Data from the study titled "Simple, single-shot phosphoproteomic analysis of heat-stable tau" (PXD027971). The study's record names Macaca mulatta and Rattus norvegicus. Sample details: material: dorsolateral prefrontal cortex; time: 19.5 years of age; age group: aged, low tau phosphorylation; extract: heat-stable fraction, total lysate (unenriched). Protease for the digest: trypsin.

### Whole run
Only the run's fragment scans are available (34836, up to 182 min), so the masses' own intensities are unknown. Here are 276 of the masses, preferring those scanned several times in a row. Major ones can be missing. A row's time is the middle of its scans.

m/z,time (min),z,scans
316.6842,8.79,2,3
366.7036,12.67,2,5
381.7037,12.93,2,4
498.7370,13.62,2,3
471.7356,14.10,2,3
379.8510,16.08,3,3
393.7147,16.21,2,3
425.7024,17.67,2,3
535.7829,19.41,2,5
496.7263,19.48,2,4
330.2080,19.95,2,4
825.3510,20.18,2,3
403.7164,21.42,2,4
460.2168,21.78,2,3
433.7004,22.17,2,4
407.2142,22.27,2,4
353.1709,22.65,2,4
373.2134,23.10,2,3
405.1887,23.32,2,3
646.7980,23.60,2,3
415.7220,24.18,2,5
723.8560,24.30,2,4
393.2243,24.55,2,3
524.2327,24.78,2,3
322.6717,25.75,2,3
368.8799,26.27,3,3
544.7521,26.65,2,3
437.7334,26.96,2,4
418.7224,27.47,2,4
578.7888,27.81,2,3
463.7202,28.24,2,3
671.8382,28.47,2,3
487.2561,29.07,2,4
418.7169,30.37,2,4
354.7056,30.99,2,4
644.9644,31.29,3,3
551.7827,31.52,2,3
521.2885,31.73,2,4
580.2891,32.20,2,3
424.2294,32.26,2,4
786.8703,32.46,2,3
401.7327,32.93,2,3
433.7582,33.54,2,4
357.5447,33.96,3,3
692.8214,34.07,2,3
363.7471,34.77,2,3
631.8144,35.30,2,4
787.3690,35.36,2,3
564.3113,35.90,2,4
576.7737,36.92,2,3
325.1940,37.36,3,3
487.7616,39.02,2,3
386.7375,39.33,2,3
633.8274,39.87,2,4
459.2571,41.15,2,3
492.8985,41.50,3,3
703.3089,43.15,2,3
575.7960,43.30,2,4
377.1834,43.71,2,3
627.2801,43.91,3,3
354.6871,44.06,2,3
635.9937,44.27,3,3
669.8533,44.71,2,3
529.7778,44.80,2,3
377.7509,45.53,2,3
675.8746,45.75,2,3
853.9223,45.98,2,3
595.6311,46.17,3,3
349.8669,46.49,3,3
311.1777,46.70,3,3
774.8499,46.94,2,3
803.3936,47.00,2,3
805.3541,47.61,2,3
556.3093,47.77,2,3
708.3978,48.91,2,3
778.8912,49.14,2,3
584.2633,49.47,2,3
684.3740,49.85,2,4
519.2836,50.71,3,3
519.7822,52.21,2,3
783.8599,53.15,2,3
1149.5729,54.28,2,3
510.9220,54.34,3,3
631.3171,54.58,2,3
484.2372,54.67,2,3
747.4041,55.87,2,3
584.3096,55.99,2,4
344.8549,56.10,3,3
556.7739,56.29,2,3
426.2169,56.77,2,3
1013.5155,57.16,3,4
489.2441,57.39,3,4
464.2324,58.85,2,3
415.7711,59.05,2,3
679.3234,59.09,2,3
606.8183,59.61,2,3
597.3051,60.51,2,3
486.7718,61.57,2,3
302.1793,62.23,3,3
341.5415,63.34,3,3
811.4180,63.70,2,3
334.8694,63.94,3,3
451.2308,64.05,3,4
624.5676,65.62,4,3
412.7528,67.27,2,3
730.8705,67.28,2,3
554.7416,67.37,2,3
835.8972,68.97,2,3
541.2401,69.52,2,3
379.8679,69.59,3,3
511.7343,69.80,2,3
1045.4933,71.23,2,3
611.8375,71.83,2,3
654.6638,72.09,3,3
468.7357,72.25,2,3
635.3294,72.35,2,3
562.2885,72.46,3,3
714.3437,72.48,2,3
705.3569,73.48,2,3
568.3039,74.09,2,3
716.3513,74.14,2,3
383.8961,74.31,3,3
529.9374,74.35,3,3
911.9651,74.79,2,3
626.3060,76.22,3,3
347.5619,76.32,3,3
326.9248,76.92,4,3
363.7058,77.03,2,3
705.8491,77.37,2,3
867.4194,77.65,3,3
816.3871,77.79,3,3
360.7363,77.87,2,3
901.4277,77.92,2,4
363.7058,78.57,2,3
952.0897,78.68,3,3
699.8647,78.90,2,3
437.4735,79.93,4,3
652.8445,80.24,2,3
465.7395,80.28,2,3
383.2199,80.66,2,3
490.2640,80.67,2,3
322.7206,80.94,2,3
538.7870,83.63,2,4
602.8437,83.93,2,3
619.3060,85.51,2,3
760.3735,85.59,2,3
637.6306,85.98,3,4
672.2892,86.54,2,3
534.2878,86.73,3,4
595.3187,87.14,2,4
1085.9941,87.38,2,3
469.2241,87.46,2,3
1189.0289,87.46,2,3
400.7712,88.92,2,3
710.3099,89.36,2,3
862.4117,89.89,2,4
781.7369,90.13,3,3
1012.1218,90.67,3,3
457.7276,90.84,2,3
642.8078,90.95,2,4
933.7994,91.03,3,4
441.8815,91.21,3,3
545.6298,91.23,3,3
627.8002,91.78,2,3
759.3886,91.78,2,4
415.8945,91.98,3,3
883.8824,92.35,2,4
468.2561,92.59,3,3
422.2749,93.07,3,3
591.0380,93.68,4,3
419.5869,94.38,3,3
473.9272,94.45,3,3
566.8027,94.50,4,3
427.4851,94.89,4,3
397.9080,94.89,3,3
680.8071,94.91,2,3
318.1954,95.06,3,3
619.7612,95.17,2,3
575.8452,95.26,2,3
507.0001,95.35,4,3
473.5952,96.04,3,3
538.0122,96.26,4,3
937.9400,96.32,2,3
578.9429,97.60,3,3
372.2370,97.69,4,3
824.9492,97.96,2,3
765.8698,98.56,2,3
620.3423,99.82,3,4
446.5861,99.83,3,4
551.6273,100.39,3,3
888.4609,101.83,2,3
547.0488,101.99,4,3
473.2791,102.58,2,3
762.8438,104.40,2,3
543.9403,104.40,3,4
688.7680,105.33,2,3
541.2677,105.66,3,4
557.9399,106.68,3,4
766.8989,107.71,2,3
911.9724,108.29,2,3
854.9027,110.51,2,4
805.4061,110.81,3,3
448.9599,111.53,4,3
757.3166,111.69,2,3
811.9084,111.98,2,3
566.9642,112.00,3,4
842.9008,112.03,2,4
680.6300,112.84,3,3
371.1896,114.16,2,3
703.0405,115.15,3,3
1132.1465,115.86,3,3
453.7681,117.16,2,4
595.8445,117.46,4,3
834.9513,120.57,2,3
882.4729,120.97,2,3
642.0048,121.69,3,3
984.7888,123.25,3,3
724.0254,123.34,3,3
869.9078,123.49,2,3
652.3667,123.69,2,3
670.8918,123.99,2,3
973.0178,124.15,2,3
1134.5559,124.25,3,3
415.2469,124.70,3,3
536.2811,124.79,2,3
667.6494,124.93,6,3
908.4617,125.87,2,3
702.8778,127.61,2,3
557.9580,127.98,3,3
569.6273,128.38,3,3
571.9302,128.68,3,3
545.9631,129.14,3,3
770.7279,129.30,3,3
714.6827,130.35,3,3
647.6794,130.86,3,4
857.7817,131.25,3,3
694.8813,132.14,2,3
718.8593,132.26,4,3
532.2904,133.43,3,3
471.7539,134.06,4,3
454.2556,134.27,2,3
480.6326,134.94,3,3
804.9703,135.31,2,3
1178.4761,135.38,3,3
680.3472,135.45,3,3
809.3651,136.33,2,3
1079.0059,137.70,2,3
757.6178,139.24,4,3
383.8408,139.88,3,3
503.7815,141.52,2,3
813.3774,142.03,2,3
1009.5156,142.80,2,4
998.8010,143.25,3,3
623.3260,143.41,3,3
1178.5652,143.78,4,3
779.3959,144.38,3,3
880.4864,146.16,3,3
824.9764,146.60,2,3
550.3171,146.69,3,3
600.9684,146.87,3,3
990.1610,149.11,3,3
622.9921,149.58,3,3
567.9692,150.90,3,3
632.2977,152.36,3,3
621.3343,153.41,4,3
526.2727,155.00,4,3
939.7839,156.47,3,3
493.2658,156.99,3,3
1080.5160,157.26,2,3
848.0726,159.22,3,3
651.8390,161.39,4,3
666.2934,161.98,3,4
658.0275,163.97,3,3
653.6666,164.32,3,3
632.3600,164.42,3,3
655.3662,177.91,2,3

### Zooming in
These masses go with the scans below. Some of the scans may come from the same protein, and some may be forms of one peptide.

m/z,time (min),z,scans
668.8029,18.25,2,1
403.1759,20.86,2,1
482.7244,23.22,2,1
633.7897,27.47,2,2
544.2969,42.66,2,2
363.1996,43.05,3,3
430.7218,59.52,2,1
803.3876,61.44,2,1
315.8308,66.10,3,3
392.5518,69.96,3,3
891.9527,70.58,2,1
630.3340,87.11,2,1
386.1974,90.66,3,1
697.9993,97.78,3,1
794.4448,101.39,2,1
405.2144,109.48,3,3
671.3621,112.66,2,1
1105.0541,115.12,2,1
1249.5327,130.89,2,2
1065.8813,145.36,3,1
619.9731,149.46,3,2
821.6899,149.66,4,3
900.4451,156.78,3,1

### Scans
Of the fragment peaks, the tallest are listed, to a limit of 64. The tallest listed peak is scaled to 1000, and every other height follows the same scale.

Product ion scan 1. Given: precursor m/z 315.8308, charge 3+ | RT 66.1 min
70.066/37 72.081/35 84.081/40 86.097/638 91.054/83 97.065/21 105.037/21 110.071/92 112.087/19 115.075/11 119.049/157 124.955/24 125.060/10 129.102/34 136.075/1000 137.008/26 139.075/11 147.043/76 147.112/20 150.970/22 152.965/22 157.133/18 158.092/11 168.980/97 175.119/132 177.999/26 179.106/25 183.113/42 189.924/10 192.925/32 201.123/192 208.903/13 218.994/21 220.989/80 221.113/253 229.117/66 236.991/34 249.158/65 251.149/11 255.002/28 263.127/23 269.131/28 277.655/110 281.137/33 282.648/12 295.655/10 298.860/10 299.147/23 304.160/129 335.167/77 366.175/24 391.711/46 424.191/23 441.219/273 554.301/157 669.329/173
Fragment ions: y1 at 175.119 | y2 at 304.160 | y3 at 441.219 | y3++ at 221.113 | y4 at 554.301 | y4++ at 277.655 | y5 at 669.329 | y5++ at 335.167 | y6++ at 391.711 | y1-NH3 at 158.092 | y3-NH3 at 424.191 | a2 at 249.158 | int. LD-CO at 201.123 | int. LD at 229.117 | int. IH at 251.149 | int. DIH at 366.175 | L/I immonium at 86.097 | H immonium at 110.071 | R-NH3 immonium at 112.087 | Y immonium at 136.075
Match: YLDIHER - 0.99
Source protein: Mitochondrial import inner membrane translocase subunit Tim10 (Timm10, P62074, Rattus norvegicus)

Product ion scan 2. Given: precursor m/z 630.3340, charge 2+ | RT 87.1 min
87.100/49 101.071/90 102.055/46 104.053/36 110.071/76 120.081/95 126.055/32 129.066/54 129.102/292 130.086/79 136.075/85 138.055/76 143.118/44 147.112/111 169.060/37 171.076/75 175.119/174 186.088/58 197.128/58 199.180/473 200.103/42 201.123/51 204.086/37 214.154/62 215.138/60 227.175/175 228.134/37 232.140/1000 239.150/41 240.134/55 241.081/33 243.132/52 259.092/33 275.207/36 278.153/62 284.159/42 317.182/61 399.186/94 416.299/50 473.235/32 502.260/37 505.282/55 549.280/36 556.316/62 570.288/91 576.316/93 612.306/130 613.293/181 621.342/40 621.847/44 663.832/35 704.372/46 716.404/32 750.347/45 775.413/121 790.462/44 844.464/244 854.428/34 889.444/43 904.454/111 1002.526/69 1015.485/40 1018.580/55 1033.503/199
Fragment ions: y1 at 147.112 | y2 at 278.153 | y4 at 505.282 | y5 at 576.316 | y6 at 704.372 | y7 at 775.413 | y8 at 904.454 | y9 at 1033.503 | b2 at 227.175 | y1-H2O at 129.102 | y1-NH3 at 130.086 | y9-H2O at 1015.485 | a2 at 199.180 | Q immonium at 101.071 | E immonium at 102.055 | M immonium at 104.053
Match: LLEEAQANIMK - 0.99
Source protein: KIAA1217 (KIAA1217, F7HMN2)

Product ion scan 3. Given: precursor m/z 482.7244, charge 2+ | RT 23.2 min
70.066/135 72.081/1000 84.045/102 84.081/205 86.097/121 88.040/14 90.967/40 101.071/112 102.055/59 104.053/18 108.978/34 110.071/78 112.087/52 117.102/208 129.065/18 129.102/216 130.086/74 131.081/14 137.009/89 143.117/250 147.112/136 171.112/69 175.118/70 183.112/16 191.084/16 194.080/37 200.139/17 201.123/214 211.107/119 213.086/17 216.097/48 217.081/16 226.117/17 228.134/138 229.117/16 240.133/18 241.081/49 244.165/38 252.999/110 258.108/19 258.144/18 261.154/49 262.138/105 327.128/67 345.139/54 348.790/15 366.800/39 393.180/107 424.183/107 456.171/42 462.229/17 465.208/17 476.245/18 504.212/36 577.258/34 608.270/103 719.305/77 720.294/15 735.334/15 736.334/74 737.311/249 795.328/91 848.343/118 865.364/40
Fragment ions: y1 at 147.112 | y2 at 262.138 | y3 at 393.180 | y5 at 608.270 | y6 at 737.311 | y7 at 865.364 | b2 at 228.134 | y1-H2O at 129.102 | y1-NH3 at 130.086 | y4-NH3 at 504.212 | y6-H2O at 719.305 | y7-NH3 at 848.343 | y7-H2O++ at 424.183 | b2-NH3 at 211.107 | a2 at 200.139 | int. SQ at 216.097 | int. ES at 217.081 | int. QE at 258.108 | int. QES-H2O at 327.128 | int. QES at 345.139 | V immonium at 72.081 | E-H2O immonium at 84.045 | K-NH3 immonium at 84.081 | D immonium at 88.040 | Q immonium at 101.071 | E immonium at 102.055 | M immonium at 104.053
Match: VQESQMDK - 0.99
Source protein: Secretogranin-1 (CHGB, A0A5F8A667)

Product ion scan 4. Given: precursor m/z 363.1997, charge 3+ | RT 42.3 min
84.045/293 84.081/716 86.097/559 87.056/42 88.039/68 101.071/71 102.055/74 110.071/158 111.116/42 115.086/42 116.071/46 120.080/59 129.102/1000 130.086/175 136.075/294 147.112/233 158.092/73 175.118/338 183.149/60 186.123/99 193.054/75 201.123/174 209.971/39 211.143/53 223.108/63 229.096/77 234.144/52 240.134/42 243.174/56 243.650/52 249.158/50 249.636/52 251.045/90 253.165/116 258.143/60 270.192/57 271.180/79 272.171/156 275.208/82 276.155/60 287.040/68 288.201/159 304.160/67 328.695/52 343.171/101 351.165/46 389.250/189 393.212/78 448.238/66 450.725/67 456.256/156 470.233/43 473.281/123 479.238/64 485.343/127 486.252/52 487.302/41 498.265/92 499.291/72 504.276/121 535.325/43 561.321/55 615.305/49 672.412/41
Fragment ions: y1 at 175.118 | y2 at 288.201 | y3 at 389.250 | y4 at 504.276 | b2 at 270.192 | b4 at 456.256 | y1-NH3 at 158.092 | y3-H2O++ at 186.123 | y5-NH3 at 615.305 | y8-NH3++ at 479.238 | b2-NH3 at 253.165 | b8-H2O++ at 448.238 | int. RAD at 343.171 | Q-NH3 immonium at 84.045 | L/I immonium at 86.097 | D immonium at 88.039 | Q immonium at 101.071
Match: IRADQDTIR - 0.99
Source protein: Neuronal pentraxin receptor (NPTXR, H9FS44)

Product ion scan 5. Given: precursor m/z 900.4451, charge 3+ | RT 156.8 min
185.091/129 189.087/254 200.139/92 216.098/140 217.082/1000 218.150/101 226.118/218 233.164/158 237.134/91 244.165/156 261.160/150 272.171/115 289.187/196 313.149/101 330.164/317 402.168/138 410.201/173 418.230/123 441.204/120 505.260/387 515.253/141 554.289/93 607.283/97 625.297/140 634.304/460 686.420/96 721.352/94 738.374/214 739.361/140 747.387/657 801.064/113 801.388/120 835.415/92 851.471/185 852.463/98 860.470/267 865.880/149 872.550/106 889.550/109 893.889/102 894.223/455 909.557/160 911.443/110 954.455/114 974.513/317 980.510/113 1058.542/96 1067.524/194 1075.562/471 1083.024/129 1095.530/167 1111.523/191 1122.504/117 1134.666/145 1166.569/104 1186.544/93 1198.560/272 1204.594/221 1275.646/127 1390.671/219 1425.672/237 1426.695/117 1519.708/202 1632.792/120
Fragment ions: y2 at 218.150 | y3 at 289.187 | y4 at 418.230 | y5 at 505.260 | y6 at 634.304 | y7 at 747.387 | y8 at 860.470 | y9 at 974.513 | y10 at 1075.562 | y11 at 1204.594 | y12 at 1275.646 | y13 at 1390.671 | y14 at 1519.708 | y15 at 1632.792 | b2 at 217.082 | b3 at 330.164 | b7 at 739.361 | b9 at 954.455 | y2-H2O at 200.139 | y10-NH3 at 1058.542 | b7-H2O at 721.352 | a2 at 189.087 | int. PS at 185.091 | int. QS at 216.098 | int. PQ at 226.118 | int. SPQ at 313.149 | int. PSPQ at 410.201 | int. PQSQL at 554.289 | int. PSPQSQ at 625.297
Match: SEIPSPQSQLLEDAETNLLESEAAK - 0.99
Source protein: Neurabin-1 (PPP1R9A, F7H7K4)

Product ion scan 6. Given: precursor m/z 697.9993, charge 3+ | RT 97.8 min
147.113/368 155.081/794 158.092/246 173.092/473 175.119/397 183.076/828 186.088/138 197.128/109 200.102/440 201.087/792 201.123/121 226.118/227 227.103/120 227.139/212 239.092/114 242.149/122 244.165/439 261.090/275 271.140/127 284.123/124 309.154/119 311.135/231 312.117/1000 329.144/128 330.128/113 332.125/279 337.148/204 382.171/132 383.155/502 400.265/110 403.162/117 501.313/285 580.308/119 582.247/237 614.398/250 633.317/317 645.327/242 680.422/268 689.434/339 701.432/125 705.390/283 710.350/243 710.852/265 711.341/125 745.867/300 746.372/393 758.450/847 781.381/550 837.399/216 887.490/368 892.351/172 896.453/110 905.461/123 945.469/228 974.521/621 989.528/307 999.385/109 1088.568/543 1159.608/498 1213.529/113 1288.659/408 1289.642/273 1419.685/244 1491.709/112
Fragment ions: y1 at 175.119 | y12++ at 710.852 | y13++ at 746.372 | b2 at 201.087 | b3 at 330.128 | y1-NH3 at 158.092 | y15-H2O++ at 837.399 | b2-H2O at 183.076 | b3-H2O at 312.117 | b4-H2O at 383.155 | a2 at 173.092 | int. MEA at 332.125
Match: AEEAAEAELMEAWASTARR - 0.85; alternatively other - 0.15
Source protein: PNMA family member 8A (Pnma8a, A0ABK0LV36, Rattus norvegicus)
Another precursor seems to contribute: EAEAQAAMEANSEGSLTRPK (3+, m/z 697.33): y1 at 147.113 | y2 at 244.165 | y3 at 400.265 | y4 at 501.313 | y5 at 614.398 | y6 at 701.432 | y7 at 758.450 | y8 at 887.490 | y9 at 974.521 | y10 at 1088.568 | y11 at 1159.608 | y13 at 1419.685

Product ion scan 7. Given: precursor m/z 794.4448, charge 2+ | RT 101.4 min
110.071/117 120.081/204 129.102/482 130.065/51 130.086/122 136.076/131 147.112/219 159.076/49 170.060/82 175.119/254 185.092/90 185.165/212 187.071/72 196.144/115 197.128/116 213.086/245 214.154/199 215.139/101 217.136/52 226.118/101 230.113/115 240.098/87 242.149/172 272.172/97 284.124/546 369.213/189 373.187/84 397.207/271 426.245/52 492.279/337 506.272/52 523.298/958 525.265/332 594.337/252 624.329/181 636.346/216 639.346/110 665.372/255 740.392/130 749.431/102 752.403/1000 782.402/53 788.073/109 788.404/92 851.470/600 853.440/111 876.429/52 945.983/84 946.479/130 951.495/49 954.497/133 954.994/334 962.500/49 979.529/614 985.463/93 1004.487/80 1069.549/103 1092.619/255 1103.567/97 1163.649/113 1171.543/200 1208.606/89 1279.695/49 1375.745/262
Fragment ions: y1 at 175.119 | y2 at 272.172 | y4 at 426.245 | y5 at 523.298 | y6 at 594.337 | y7 at 665.372 | y8 at 752.403 | y9 at 851.470 | y10 at 979.529 | y11 at 1092.619 | y12 at 1163.649 | y5-NH3 at 506.272 | y10-NH3 at 962.500 | a2 at 185.165 | int. SA at 159.076 | int. PD-CO at 185.092 | int. DA at 187.071 | int. PD at 213.086 | int. LQ-CO at 214.154 | int. SAA at 230.113 | int. LQ at 242.149 | int. PDA at 284.124 | int. LPDA at 397.207 | int. PDALQ at 525.265
Match: VLPDALQVSAAPPGPR - 0.99
Source protein: Immunoglobulin superfamily member 8 (IGSF8, A0A5F8ACW7)

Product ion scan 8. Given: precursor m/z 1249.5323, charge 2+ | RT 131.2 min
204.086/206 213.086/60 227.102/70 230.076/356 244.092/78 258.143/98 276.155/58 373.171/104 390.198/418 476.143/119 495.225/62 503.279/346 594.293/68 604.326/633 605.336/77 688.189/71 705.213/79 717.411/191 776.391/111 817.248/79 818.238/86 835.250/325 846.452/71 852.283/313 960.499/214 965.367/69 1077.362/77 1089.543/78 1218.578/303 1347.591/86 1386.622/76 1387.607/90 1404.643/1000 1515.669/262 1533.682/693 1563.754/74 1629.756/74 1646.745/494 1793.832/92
Fragment ions: y2 at 276.155 | y3 at 390.198 | y4 at 503.279 | y5 at 604.326 | y6 at 717.411 | y7 at 846.452 | y8 at 960.499 | y9 at 1089.543 | y10 at 1218.578 | y12 at 1404.643 | y13 at 1533.682 | y15 at 1793.832 | b2 at 230.076 | b4 at 476.143 | b6 at 705.213 | b7 at 852.283 | b8 at 965.367 | y2-H2O at 258.143 | y3-NH3 at 373.171 | y12-H2O at 1386.622 | y12-NH3 at 1387.607 | y13-H2O at 1515.669 | y14-NH3 at 1629.756 | b6-NH3 at 688.189 | b7-NH3 at 835.250 | int. EN at 244.092
Match: DNMDDNFLEGEEENELTLNEK - 0.99
Source protein: Secretogranin-1 (CHGB, A0A5F8A667)

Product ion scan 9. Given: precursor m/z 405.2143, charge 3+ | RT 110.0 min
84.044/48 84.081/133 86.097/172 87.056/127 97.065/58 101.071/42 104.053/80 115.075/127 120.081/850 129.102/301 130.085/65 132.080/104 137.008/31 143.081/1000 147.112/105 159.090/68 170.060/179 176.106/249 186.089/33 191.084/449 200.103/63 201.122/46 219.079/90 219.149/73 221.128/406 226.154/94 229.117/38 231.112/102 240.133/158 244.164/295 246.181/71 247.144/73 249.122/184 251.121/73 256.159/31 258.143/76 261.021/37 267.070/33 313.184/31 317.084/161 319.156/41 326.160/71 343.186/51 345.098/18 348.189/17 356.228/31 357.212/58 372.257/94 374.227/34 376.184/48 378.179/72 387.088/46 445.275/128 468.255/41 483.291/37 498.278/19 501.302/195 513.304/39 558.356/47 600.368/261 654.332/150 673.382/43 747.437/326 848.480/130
Fragment ions: y1 at 147.112 | y2 at 244.164 | y3 at 372.257 | y4 at 501.302 | y5 at 600.368 | y6 at 747.437 | y6++ at 374.227 | y7 at 848.480 | y8++ at 498.278 | b2 at 219.079 | y1-H2O at 129.102 | y1-NH3 at 130.085 | y2-H2O at 226.154 | y4-H2O at 483.291 | a2 at 191.084 | int. TFV at 348.189 | int. VEK at 357.212 | int. FVE at 376.184 | E-H2O immonium at 84.044 | K-NH3 immonium at 84.081 | M immonium at 104.053 | F immonium at 120.081
Match: SMFTFVEKPK - 0.99
Source protein: N-deacetylase and N-sulfotransferase 1 (NDST1, F6PL92)

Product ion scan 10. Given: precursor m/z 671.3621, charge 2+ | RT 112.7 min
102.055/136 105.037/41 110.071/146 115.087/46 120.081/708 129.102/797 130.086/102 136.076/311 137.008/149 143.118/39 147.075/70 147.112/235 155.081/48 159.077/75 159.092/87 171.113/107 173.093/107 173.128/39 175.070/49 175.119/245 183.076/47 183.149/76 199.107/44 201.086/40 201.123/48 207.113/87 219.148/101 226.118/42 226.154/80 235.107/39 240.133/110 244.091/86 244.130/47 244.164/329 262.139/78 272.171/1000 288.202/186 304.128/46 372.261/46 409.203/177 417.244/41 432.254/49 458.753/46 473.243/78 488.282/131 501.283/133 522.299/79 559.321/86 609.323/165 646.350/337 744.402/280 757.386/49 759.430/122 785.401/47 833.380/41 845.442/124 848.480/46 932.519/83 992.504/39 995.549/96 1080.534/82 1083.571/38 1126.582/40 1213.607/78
Against scan 9, this peptide measures about 128.09 Da heavier. The peaks in common include that scan's y1, y2, y3 and y7.
Fragment ions: y1 at 147.112 | y2 at 244.164 | y3 at 372.261 | y7 at 848.480 | y8 at 995.549 | y9 at 1126.582 | y10 at 1213.607 | y1-H2O at 129.102 | y1-NH3 at 130.086 | y2-H2O at 226.154 | b2-NH3 at 199.107 | b9-H2O at 1080.534 | E immonium at 102.055 | F immonium at 120.081
Match: KSMFTFVEKPK - 0.99
Source protein: N-deacetylase and N-sulfotransferase 1 (NDST1, F6PL92)

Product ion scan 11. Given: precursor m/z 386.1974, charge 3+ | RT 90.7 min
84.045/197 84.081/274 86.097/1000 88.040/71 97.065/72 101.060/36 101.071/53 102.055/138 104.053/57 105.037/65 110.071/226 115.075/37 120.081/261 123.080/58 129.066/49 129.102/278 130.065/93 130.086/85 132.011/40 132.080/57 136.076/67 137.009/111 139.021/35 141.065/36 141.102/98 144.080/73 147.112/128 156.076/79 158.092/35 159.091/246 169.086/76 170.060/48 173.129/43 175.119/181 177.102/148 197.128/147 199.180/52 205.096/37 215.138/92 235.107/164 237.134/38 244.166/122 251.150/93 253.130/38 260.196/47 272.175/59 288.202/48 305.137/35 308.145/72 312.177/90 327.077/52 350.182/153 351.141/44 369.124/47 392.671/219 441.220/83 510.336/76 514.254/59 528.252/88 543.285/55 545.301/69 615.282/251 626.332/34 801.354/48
Fragment ions: y1 at 175.119 | y2 at 312.177 | y3 at 441.220 | y4 at 528.252 | y5 at 615.282 | y5++ at 308.145 | y1-NH3 at 158.092 | y6-NH3++ at 392.671 | a1 at 102.055 | a2 at 215.138 | E-H2O immonium at 84.045 | L/I immonium at 86.097 | H immonium at 110.071 | W immonium at 159.091
Match: ELLWSSEHR - 0.99
Source protein: PEX5-related protein (PEX5L, A0A1D5R9N3)

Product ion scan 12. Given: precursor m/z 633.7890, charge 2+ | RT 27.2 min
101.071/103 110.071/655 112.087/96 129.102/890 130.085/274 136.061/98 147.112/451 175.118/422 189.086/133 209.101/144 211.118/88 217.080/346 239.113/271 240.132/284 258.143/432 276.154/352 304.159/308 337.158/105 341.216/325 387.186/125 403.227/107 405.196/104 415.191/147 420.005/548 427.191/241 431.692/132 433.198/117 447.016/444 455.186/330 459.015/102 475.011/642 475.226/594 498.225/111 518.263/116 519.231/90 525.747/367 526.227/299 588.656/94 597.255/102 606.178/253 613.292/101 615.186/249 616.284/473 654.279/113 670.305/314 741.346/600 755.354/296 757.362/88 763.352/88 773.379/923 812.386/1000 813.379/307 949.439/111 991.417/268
Fragment ions: y1 at 147.112 | y2 at 276.154 | y3 at 405.196 | y5 at 613.292 | y6 at 670.305 | y7 at 741.346 | y8 at 812.386 | y9 at 949.439 | y9++ at 475.226 | y10++ at 525.747 | b2 at 217.080 | b4 at 455.186 | b5 at 526.227 | b6 at 597.255 | b7 at 654.279 | b9++ at 431.692 | b10 at 991.417 | y1-H2O at 129.102 | y1-NH3 at 130.085 | y2-H2O at 258.143 | y3-H2O at 387.186 | a2 at 189.086 | a4 at 427.191 | a5 at 498.225 | int. HA at 209.101 | int. TH-CO at 211.118 | int. TH at 239.113 | int. HAAG at 337.158 | H immonium at 110.071
Match: SETHAAGHAEEK - 0.99
Source protein: Secretogranin-1 (CHGB, A0A5F8A667)

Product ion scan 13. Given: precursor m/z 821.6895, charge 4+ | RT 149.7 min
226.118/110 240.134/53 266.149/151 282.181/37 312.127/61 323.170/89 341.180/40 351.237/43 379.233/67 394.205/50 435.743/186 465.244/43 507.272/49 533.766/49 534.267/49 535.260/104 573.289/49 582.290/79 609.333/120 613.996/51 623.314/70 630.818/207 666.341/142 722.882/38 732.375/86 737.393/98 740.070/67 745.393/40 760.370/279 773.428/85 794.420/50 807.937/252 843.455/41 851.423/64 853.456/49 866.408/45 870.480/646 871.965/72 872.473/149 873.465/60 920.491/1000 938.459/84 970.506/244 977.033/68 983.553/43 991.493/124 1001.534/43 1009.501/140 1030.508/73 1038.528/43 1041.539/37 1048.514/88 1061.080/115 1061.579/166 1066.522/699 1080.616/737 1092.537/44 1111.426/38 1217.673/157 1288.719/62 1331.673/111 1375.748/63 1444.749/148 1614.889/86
Fragment ions: y7 at 773.428 | y8 at 870.480 | y8++ at 435.743 | y9 at 983.553 | y10 at 1080.616 | y11 at 1217.673 | y12 at 1288.719 | y13 at 1375.748 | y16 at 1614.889 | y16++ at 807.937 | y17++ at 843.455 | y18++ at 871.965 | y19++ at 920.491 | y19+++ at 613.996 | y20++ at 977.033 | y22++ at 1061.080 | y23+++ at 740.070 | y29+++ at 873.465 | b6 at 609.333 | b8 at 737.393 | b9 at 794.420 | b10 at 851.423 | b11 at 938.459 | b12 at 1009.501 | b13 at 1066.522 | b13++ at 533.766 | b14++ at 582.290 | b15++ at 630.818 | b16 at 1331.673 | b16++ at 666.341 | b17 at 1444.749 | b17++ at 722.882 | y8-NH3 at 853.456 | b4-H2O at 341.180 | b12-H2O at 991.493 | b13-H2O at 1048.514 | b14-H2O++ at 573.289 | a13 at 1038.528 | int. AGP at 226.118 | int. APA at 240.134 | int. PPA at 266.149 | int. PAL at 282.181 | int. AGPP at 323.170 | int. PPAL at 379.233 | int. PGAPA at 394.205 | int. PGAPAA at 465.244 | int. PAASAH at 535.260 | b13++ isotope at 534.267 | y18++ isotope at 872.473 | y22++ isotope at 1061.579
Match: SLSALHGAGGSAGPPALPGAPAASAHPLPPGPLFSR - 0.99
Source protein: Neuronal pentraxin receptor (NPTXR, H9FS44)

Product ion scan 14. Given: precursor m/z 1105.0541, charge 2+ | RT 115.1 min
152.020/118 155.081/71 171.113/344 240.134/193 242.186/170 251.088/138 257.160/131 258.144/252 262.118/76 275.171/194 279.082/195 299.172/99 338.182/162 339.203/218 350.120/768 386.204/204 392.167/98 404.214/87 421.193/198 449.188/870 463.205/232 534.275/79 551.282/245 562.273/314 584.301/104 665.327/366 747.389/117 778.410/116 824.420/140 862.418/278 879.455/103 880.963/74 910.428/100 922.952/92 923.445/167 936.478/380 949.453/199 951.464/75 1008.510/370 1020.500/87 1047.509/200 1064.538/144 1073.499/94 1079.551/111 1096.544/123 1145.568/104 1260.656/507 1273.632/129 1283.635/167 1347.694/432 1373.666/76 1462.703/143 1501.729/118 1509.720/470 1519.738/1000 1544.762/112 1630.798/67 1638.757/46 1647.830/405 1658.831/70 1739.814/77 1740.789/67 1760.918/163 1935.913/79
Fragment ions: none made
Match: no peptide assigned

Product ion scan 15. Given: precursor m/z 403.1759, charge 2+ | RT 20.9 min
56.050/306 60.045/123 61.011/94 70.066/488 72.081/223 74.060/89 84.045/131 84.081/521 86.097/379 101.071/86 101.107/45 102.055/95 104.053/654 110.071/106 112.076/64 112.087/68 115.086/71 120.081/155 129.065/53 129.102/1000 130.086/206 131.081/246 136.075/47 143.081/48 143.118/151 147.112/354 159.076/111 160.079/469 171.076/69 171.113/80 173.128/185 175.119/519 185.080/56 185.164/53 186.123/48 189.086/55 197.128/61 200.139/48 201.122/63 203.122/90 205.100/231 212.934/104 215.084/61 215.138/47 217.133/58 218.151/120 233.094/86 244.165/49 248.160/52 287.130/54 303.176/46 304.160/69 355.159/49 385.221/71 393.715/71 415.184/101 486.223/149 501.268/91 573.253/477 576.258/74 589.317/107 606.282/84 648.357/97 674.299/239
Fragment ions: y1 at 175.119 | y3 at 415.184 | y4 at 486.223 | y5 at 573.253 | y5++ at 287.130 | y6 at 674.299 | b2 at 233.094 | b2-H2O at 215.084 | a2 at 205.100 | S immonium at 60.045 | T immonium at 74.060 | M immonium at 104.053 | H immonium at 110.071 | R-NH3 immonium at 112.087
Match: MTSACHR - 0.98
Source protein: Mitochondrial import inner membrane translocase subunit Tim10 (Timm10, P62074, Rattus norvegicus)

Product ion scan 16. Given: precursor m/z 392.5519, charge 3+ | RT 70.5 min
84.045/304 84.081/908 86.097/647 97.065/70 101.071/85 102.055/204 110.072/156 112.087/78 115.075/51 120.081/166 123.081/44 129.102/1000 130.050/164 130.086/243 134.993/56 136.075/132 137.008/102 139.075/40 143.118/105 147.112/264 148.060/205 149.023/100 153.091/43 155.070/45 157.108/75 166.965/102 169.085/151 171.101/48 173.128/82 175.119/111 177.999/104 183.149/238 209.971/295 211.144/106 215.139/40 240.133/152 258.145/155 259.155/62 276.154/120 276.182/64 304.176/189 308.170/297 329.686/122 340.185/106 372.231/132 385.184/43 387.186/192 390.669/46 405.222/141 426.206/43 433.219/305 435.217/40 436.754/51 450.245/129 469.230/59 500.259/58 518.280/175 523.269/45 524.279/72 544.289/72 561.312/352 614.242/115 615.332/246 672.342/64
Fragment ions: y1 at 147.112 | y2 at 276.154 | y4 at 518.280 | y5 at 615.332 | y5++ at 308.170 | b2 at 304.176 | b3 at 433.219 | b4 at 561.312 | b5++ at 329.686 | y1-H2O at 129.102 | y1-NH3 at 130.086 | y2-H2O at 258.145 | y3-H2O at 387.186 | b4-NH3 at 544.289 | a2 at 276.182 | a3 at 405.222 | int. PLE at 340.185 | int. PLEE at 469.230 | E-H2O immonium at 84.045 | K-NH3 immonium at 84.081 | L/I immonium at 86.097 | E immonium at 102.055 | R-NH3 immonium at 112.087 | F immonium at 120.081
Match: RFEKPLEEK - 0.50; alternatively RFEKPIEEK - 0.50
I/L variants: identical fragment masses.
Source protein: Hyaluronan/mRNA-binding protein domain-containing protein (EGK_00864, G7MHJ1)

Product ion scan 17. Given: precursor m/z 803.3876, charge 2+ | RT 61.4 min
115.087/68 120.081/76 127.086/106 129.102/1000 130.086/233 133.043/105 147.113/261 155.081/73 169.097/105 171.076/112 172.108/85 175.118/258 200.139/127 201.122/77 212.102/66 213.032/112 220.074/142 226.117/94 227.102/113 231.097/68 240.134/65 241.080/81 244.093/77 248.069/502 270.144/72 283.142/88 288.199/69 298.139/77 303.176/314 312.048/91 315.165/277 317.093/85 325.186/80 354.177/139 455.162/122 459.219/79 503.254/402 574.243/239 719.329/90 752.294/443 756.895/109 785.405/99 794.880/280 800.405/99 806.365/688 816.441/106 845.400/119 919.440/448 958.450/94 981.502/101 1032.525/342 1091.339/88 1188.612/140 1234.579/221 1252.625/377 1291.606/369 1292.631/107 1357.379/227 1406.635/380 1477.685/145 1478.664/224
Fragment ions: y1 at 175.118 | y2 at 303.176 | y4 at 503.254 | y6 at 719.329 | y7 at 806.365 | y8 at 919.440 | y9 at 1032.525 | y11 at 1234.579 | y12 at 1291.606 | y13 at 1406.635 | y14 at 1477.685 | b2 at 200.139 | b3 at 315.165 | b5 at 459.219 | b6 at 574.243 | b8 at 800.405 | b3-NH3 at 298.139 | b4-H2O at 354.177 | p-NH3++ at 794.880 | int. IS at 201.122 | int. ADG at 244.093
Match: KADGSDLISTDAEQR - 0.99
Source protein: PEX5-related protein (PEX5L, A0A1D5R9N3)

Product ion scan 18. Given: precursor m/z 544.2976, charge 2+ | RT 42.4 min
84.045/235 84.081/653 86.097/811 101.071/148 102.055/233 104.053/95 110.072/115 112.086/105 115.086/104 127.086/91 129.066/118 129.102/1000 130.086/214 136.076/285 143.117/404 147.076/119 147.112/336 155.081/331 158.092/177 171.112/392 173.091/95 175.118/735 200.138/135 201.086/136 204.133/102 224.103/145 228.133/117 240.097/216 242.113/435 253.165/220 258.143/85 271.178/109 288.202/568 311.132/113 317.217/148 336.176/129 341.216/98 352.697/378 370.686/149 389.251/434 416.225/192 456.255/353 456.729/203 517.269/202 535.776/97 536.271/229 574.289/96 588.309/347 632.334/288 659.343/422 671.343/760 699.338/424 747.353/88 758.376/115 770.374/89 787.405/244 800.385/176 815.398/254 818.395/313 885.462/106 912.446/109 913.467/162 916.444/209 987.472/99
The same neutral mass as scan 4, in a different charge state and at about the same time. The peaks in common include that scan's b4, y1, y2 and y3.
Fragment ions: y1 at 175.118 | y2 at 288.202 | y3 at 389.251 | y5 at 632.334 | y6 at 747.353 | y7 at 818.395 | b4 at 456.255 | b6 at 699.338 | b7 at 800.385 | b8 at 913.467 | y1-NH3 at 158.092 | y2-NH3 at 271.178 | b2-NH3 at 253.165 | a6 at 671.343 | p-NH3++ at 535.776 | Q-NH3 immonium at 84.045 | L/I immonium at 86.097 | Q immonium at 101.071 | R-NH3 immonium at 112.086
Match: IRADQDTIR - 0.99
Source protein: Neuronal pentraxin receptor (NPTXR, H9FS44)
Another precursor seems to contribute: VAEQAANDLR (2+, m/z 543.78): b2 at 171.112 | y4 at 517.269 | y5 at 588.309 | y6 at 659.343 | y7 at 787.405 | y8 at 916.444

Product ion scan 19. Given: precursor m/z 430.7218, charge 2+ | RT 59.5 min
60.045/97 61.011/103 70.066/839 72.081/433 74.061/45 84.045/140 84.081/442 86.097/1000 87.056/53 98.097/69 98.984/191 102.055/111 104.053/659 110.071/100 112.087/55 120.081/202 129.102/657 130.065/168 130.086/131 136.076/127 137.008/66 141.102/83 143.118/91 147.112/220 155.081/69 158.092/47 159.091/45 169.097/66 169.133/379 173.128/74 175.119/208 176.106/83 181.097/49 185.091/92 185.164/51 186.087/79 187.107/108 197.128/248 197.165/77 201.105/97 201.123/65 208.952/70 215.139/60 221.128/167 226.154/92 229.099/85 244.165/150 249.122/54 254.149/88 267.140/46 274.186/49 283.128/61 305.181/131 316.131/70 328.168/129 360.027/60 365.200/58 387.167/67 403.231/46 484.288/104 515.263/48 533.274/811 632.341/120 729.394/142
Fragment ions: y1 at 147.112 | y3 at 305.181 | y5 at 533.274 | y5++ at 267.140 | y6 at 632.341 | y7 at 729.394 | y7++ at 365.200 | b2 at 229.099 | b3 at 328.168 | y1-H2O at 129.102 | y1-NH3 at 130.086 | y2-NH3 at 201.123 | y5-H2O at 515.263 | a2 at 201.105 | int. PMS at 316.131 | int. PMSA at 387.167 | S immonium at 60.045 | P immonium at 70.066 | V immonium at 72.081 | K-NH3 immonium at 84.081 | M immonium at 104.053
Match: MPVPMSAK - 0.99
Source protein: KIAA1217 (KIAA1217, F7HMN2)

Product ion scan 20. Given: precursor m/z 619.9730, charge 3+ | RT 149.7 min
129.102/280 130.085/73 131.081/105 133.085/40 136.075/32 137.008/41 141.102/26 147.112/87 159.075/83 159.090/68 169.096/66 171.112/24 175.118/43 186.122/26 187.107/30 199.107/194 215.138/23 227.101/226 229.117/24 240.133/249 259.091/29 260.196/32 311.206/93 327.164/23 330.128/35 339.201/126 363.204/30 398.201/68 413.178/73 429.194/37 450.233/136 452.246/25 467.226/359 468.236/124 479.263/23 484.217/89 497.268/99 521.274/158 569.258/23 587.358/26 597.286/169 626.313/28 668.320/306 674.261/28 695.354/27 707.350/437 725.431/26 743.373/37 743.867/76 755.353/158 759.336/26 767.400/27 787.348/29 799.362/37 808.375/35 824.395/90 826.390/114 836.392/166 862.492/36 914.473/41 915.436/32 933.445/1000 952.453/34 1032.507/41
Fragment ions: y1 at 147.112 | y2 at 260.196 | y3 at 363.204 | y4 at 450.233 | y5 at 521.274 | y6 at 707.350 | y7 at 836.392 | y8 at 933.445 | y8++ at 467.226 | y9 at 1032.507 | b2 at 159.075 | b4 at 327.164 | b5 at 398.201 | b6 at 497.268 | b7 at 626.313 | b8 at 755.353 | b9 at 826.390 | y1-H2O at 129.102 | y1-NH3 at 130.085 | y8-H2O at 915.436 | b6-H2O at 479.263 | b9-H2O at 808.375 | a2 at 131.081 | int. PA-CO at 141.102 | int. PA at 169.096 | int. AV at 171.112 | int. PE-CO at 199.107 | int. PE at 227.101 | int. VE at 229.117 | int. PAA at 240.133 | int. EE at 259.091 | int. EEA at 330.128 | int. PAAV at 339.201 | int. PEW at 413.178 | int. AVEE at 429.194 | int. PEWA at 484.217 | int. PAAVEE at 597.286 | int. PEWASC at 674.261 | W immonium at 159.090
Match: ASPAAVEEAVPEWASCLK - 0.99
Source protein: N-deacetylase and N-sulfotransferase 1 (NDST1, F6PL92)

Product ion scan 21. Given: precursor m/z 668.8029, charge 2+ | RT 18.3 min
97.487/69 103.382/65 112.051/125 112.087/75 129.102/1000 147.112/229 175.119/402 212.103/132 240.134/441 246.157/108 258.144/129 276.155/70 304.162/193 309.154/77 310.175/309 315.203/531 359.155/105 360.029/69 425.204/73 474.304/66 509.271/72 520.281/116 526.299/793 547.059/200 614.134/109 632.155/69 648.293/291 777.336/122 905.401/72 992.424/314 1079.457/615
Fragment ions: y1 at 175.119 | y2 at 246.157 | y6 at 648.293 | y7 at 777.336 | y8 at 905.401 | y9 at 992.424 | y10 at 1079.457 | b2 at 258.144 | b2-H2O at 240.134 | R-NH3 immonium at 112.087
Match: EKSSQESGEEAR - 0.99
Source protein: Secretogranin-1 (CHGB, A0A5F8A667)

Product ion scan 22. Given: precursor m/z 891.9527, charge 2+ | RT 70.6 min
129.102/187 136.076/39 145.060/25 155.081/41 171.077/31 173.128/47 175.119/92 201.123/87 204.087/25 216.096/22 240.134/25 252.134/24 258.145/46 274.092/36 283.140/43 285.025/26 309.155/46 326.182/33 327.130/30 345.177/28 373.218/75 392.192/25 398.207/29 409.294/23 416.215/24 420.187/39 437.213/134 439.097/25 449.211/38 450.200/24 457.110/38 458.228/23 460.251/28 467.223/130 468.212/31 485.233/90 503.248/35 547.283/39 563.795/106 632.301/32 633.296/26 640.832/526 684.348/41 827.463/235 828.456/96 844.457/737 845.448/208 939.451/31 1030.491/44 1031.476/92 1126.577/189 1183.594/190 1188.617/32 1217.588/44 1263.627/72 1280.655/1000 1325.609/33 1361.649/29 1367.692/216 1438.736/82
Fragment ions: y1 at 175.119 | y3 at 373.218 | y4 at 460.251 | y5 at 547.283 | y8 at 844.457 | y11 at 1126.577 | y11++ at 563.795 | y12 at 1183.594 | y13 at 1280.655 | y13++ at 640.832 | y14 at 1367.692 | y14++ at 684.348 | y15 at 1438.736 | b2 at 201.123 | b3 at 258.145 | b4 at 345.177 | b5 at 416.215 | b6 at 503.248 | b11 at 939.451 | y13-NH3 at 1263.627 | b3-H2O at 240.134 | b5-H2O at 398.207 | b6-H2O at 485.233 | a2 at 173.128 | int. GS at 145.060 | int. PG at 155.081 | int. GSA at 216.096 | int. PGP at 252.134 | int. PGQ at 283.140 | int. PGPG at 309.155 | int. PGPGQ at 437.213 | int. PGQPS at 467.223
Match: SLGSASPGPGQPSLSSPTR - 0.99
Source protein: Palmitoyltransferase (ZDHHC5, G7ND99)

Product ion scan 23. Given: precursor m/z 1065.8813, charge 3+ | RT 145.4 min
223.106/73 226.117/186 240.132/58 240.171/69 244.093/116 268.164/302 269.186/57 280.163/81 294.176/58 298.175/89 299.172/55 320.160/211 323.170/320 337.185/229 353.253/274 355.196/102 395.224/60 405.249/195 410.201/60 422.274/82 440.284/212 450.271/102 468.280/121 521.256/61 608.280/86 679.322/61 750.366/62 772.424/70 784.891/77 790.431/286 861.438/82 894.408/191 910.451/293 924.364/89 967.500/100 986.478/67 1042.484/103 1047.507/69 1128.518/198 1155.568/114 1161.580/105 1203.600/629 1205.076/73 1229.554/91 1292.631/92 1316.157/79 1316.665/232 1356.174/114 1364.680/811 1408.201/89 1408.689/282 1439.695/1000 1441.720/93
Fragment ions: y5 at 521.256 | y6 at 608.280 | y7 at 679.322 | y8 at 750.366 | y10 at 894.408 | y12 at 1128.518 | y13 at 1229.554 | y15 at 1439.695 | y24++ at 1203.600 | y26++ at 1316.157 | y27++ at 1364.680 | y28++ at 1408.201 | b3 at 268.164 | b5 at 468.280 | b8 at 790.431 | y9-H2O++ at 410.201 | y27-NH3++ at 1356.174 | b5-H2O at 450.271 | b8-H2O at 772.424 | a3 at 240.171 | a5 at 440.284 | int. PQ at 226.117 | int. PIS-H2O at 280.163 | int. PIS at 298.175 | int. PPQ at 323.170 | int. GPIS at 355.196 | int. PISP at 395.224 | y26++ isotope at 1316.665
Match: LGPISPPQPPSVSAWNKPLTSFGSAASSEGTK - 0.90
Source protein: BAT2 N-terminal domain-containing protein (EGK_01965, G7MFB9)

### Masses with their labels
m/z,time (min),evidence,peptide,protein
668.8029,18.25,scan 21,EKSSQESGEEAR,CHGB
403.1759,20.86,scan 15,MTSACHR,Timm10
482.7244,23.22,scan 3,VQESQMDK,CHGB
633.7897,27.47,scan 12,SETHAAGHAEEK,CHGB
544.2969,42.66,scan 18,IRADQDTIR,NPTXR
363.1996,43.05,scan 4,IRADQDTIR,NPTXR
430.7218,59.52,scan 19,MPVPMSAK,KIAA1217 (F7HMN2)
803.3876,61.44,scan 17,KADGSDLISTDAEQR,PEX5L
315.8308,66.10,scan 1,YLDIHER,Timm10
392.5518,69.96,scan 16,RFEKPLEEK (I or L uncertain),Hyaluronan/mRNA-binding protein domain-containing protein (G7MHJ1)
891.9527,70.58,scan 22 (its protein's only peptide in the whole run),SLGSASPGPGQPSLSSPTR,ZDHHC5 (rests on one peptide)
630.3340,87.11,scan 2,LLEEAQANIMK,KIAA1217 (F7HMN2)
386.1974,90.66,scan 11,ELLWSSEHR,PEX5L
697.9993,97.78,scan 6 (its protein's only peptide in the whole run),AEEAAEAELMEAWASTARR,Pnma8a (rests on one peptide)
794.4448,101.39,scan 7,VLPDALQVSAAPPGPR,IGSF8
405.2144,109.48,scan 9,SMFTFVEKPK,NDST1
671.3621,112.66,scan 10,KSMFTFVEKPK,NDST1
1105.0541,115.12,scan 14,unlabelled,-
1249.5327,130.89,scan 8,DNMDDNFLEGEEENELTLNEK,CHGB
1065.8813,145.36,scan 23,LGPISPPQPPSVSAWNKPLTSFGSAASSEGTK,BAT2 N-terminal domain-containing protein (G7MFB9)
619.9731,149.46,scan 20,ASPAAVEEAVPEWASCLK,NDST1
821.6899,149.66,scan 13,SLSALHGAGGSAGPPALPGAPAASAHPLPPGPLFSR,NPTXR
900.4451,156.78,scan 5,SEIPSPQSQLLEDAETNLLESEAAK,PPP1R9A

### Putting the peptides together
- Scans 1 and 15: 2 peptides of Mitochondrial import inner membrane translocase subunit Tim10 (Timm10, P62074, Rattus norvegicus). These scans cover residues 25-31 and 58-64 of its 90 residues.
- Scans 2 and 19: 2 peptides of KIAA1217 (KIAA1217, F7HMN2). These scans cover residues 1036-1046 and 1235-1242 of its 1430 residues.
- Scans 3, 8, 12 and 21: 4 peptides of Secretogranin-1 (CHGB, A0A5F8A667). These scans cover residues 270-281, 286-297, 501-508 and 593-613 of its 730 residues.
- Scans 4, 13 and 18: 2 peptides of Neuronal pentraxin receptor (NPTXR, H9FS44). These scans cover residues 58-93 and 144-152 of its 500 residues.
- Scans 9, 10 and 20: 3 peptides of N-deacetylase and N-sulfotransferase 1 (NDST1, F6PL92). These scans cover residues 622-632 and 684-701 of its 1141 residues.
- Scans 11 and 17: 2 peptides of PEX5-related protein (PEX5L, A0A1D5R9N3). These scans cover residues 116-130 and 183-191 of its 602 residues.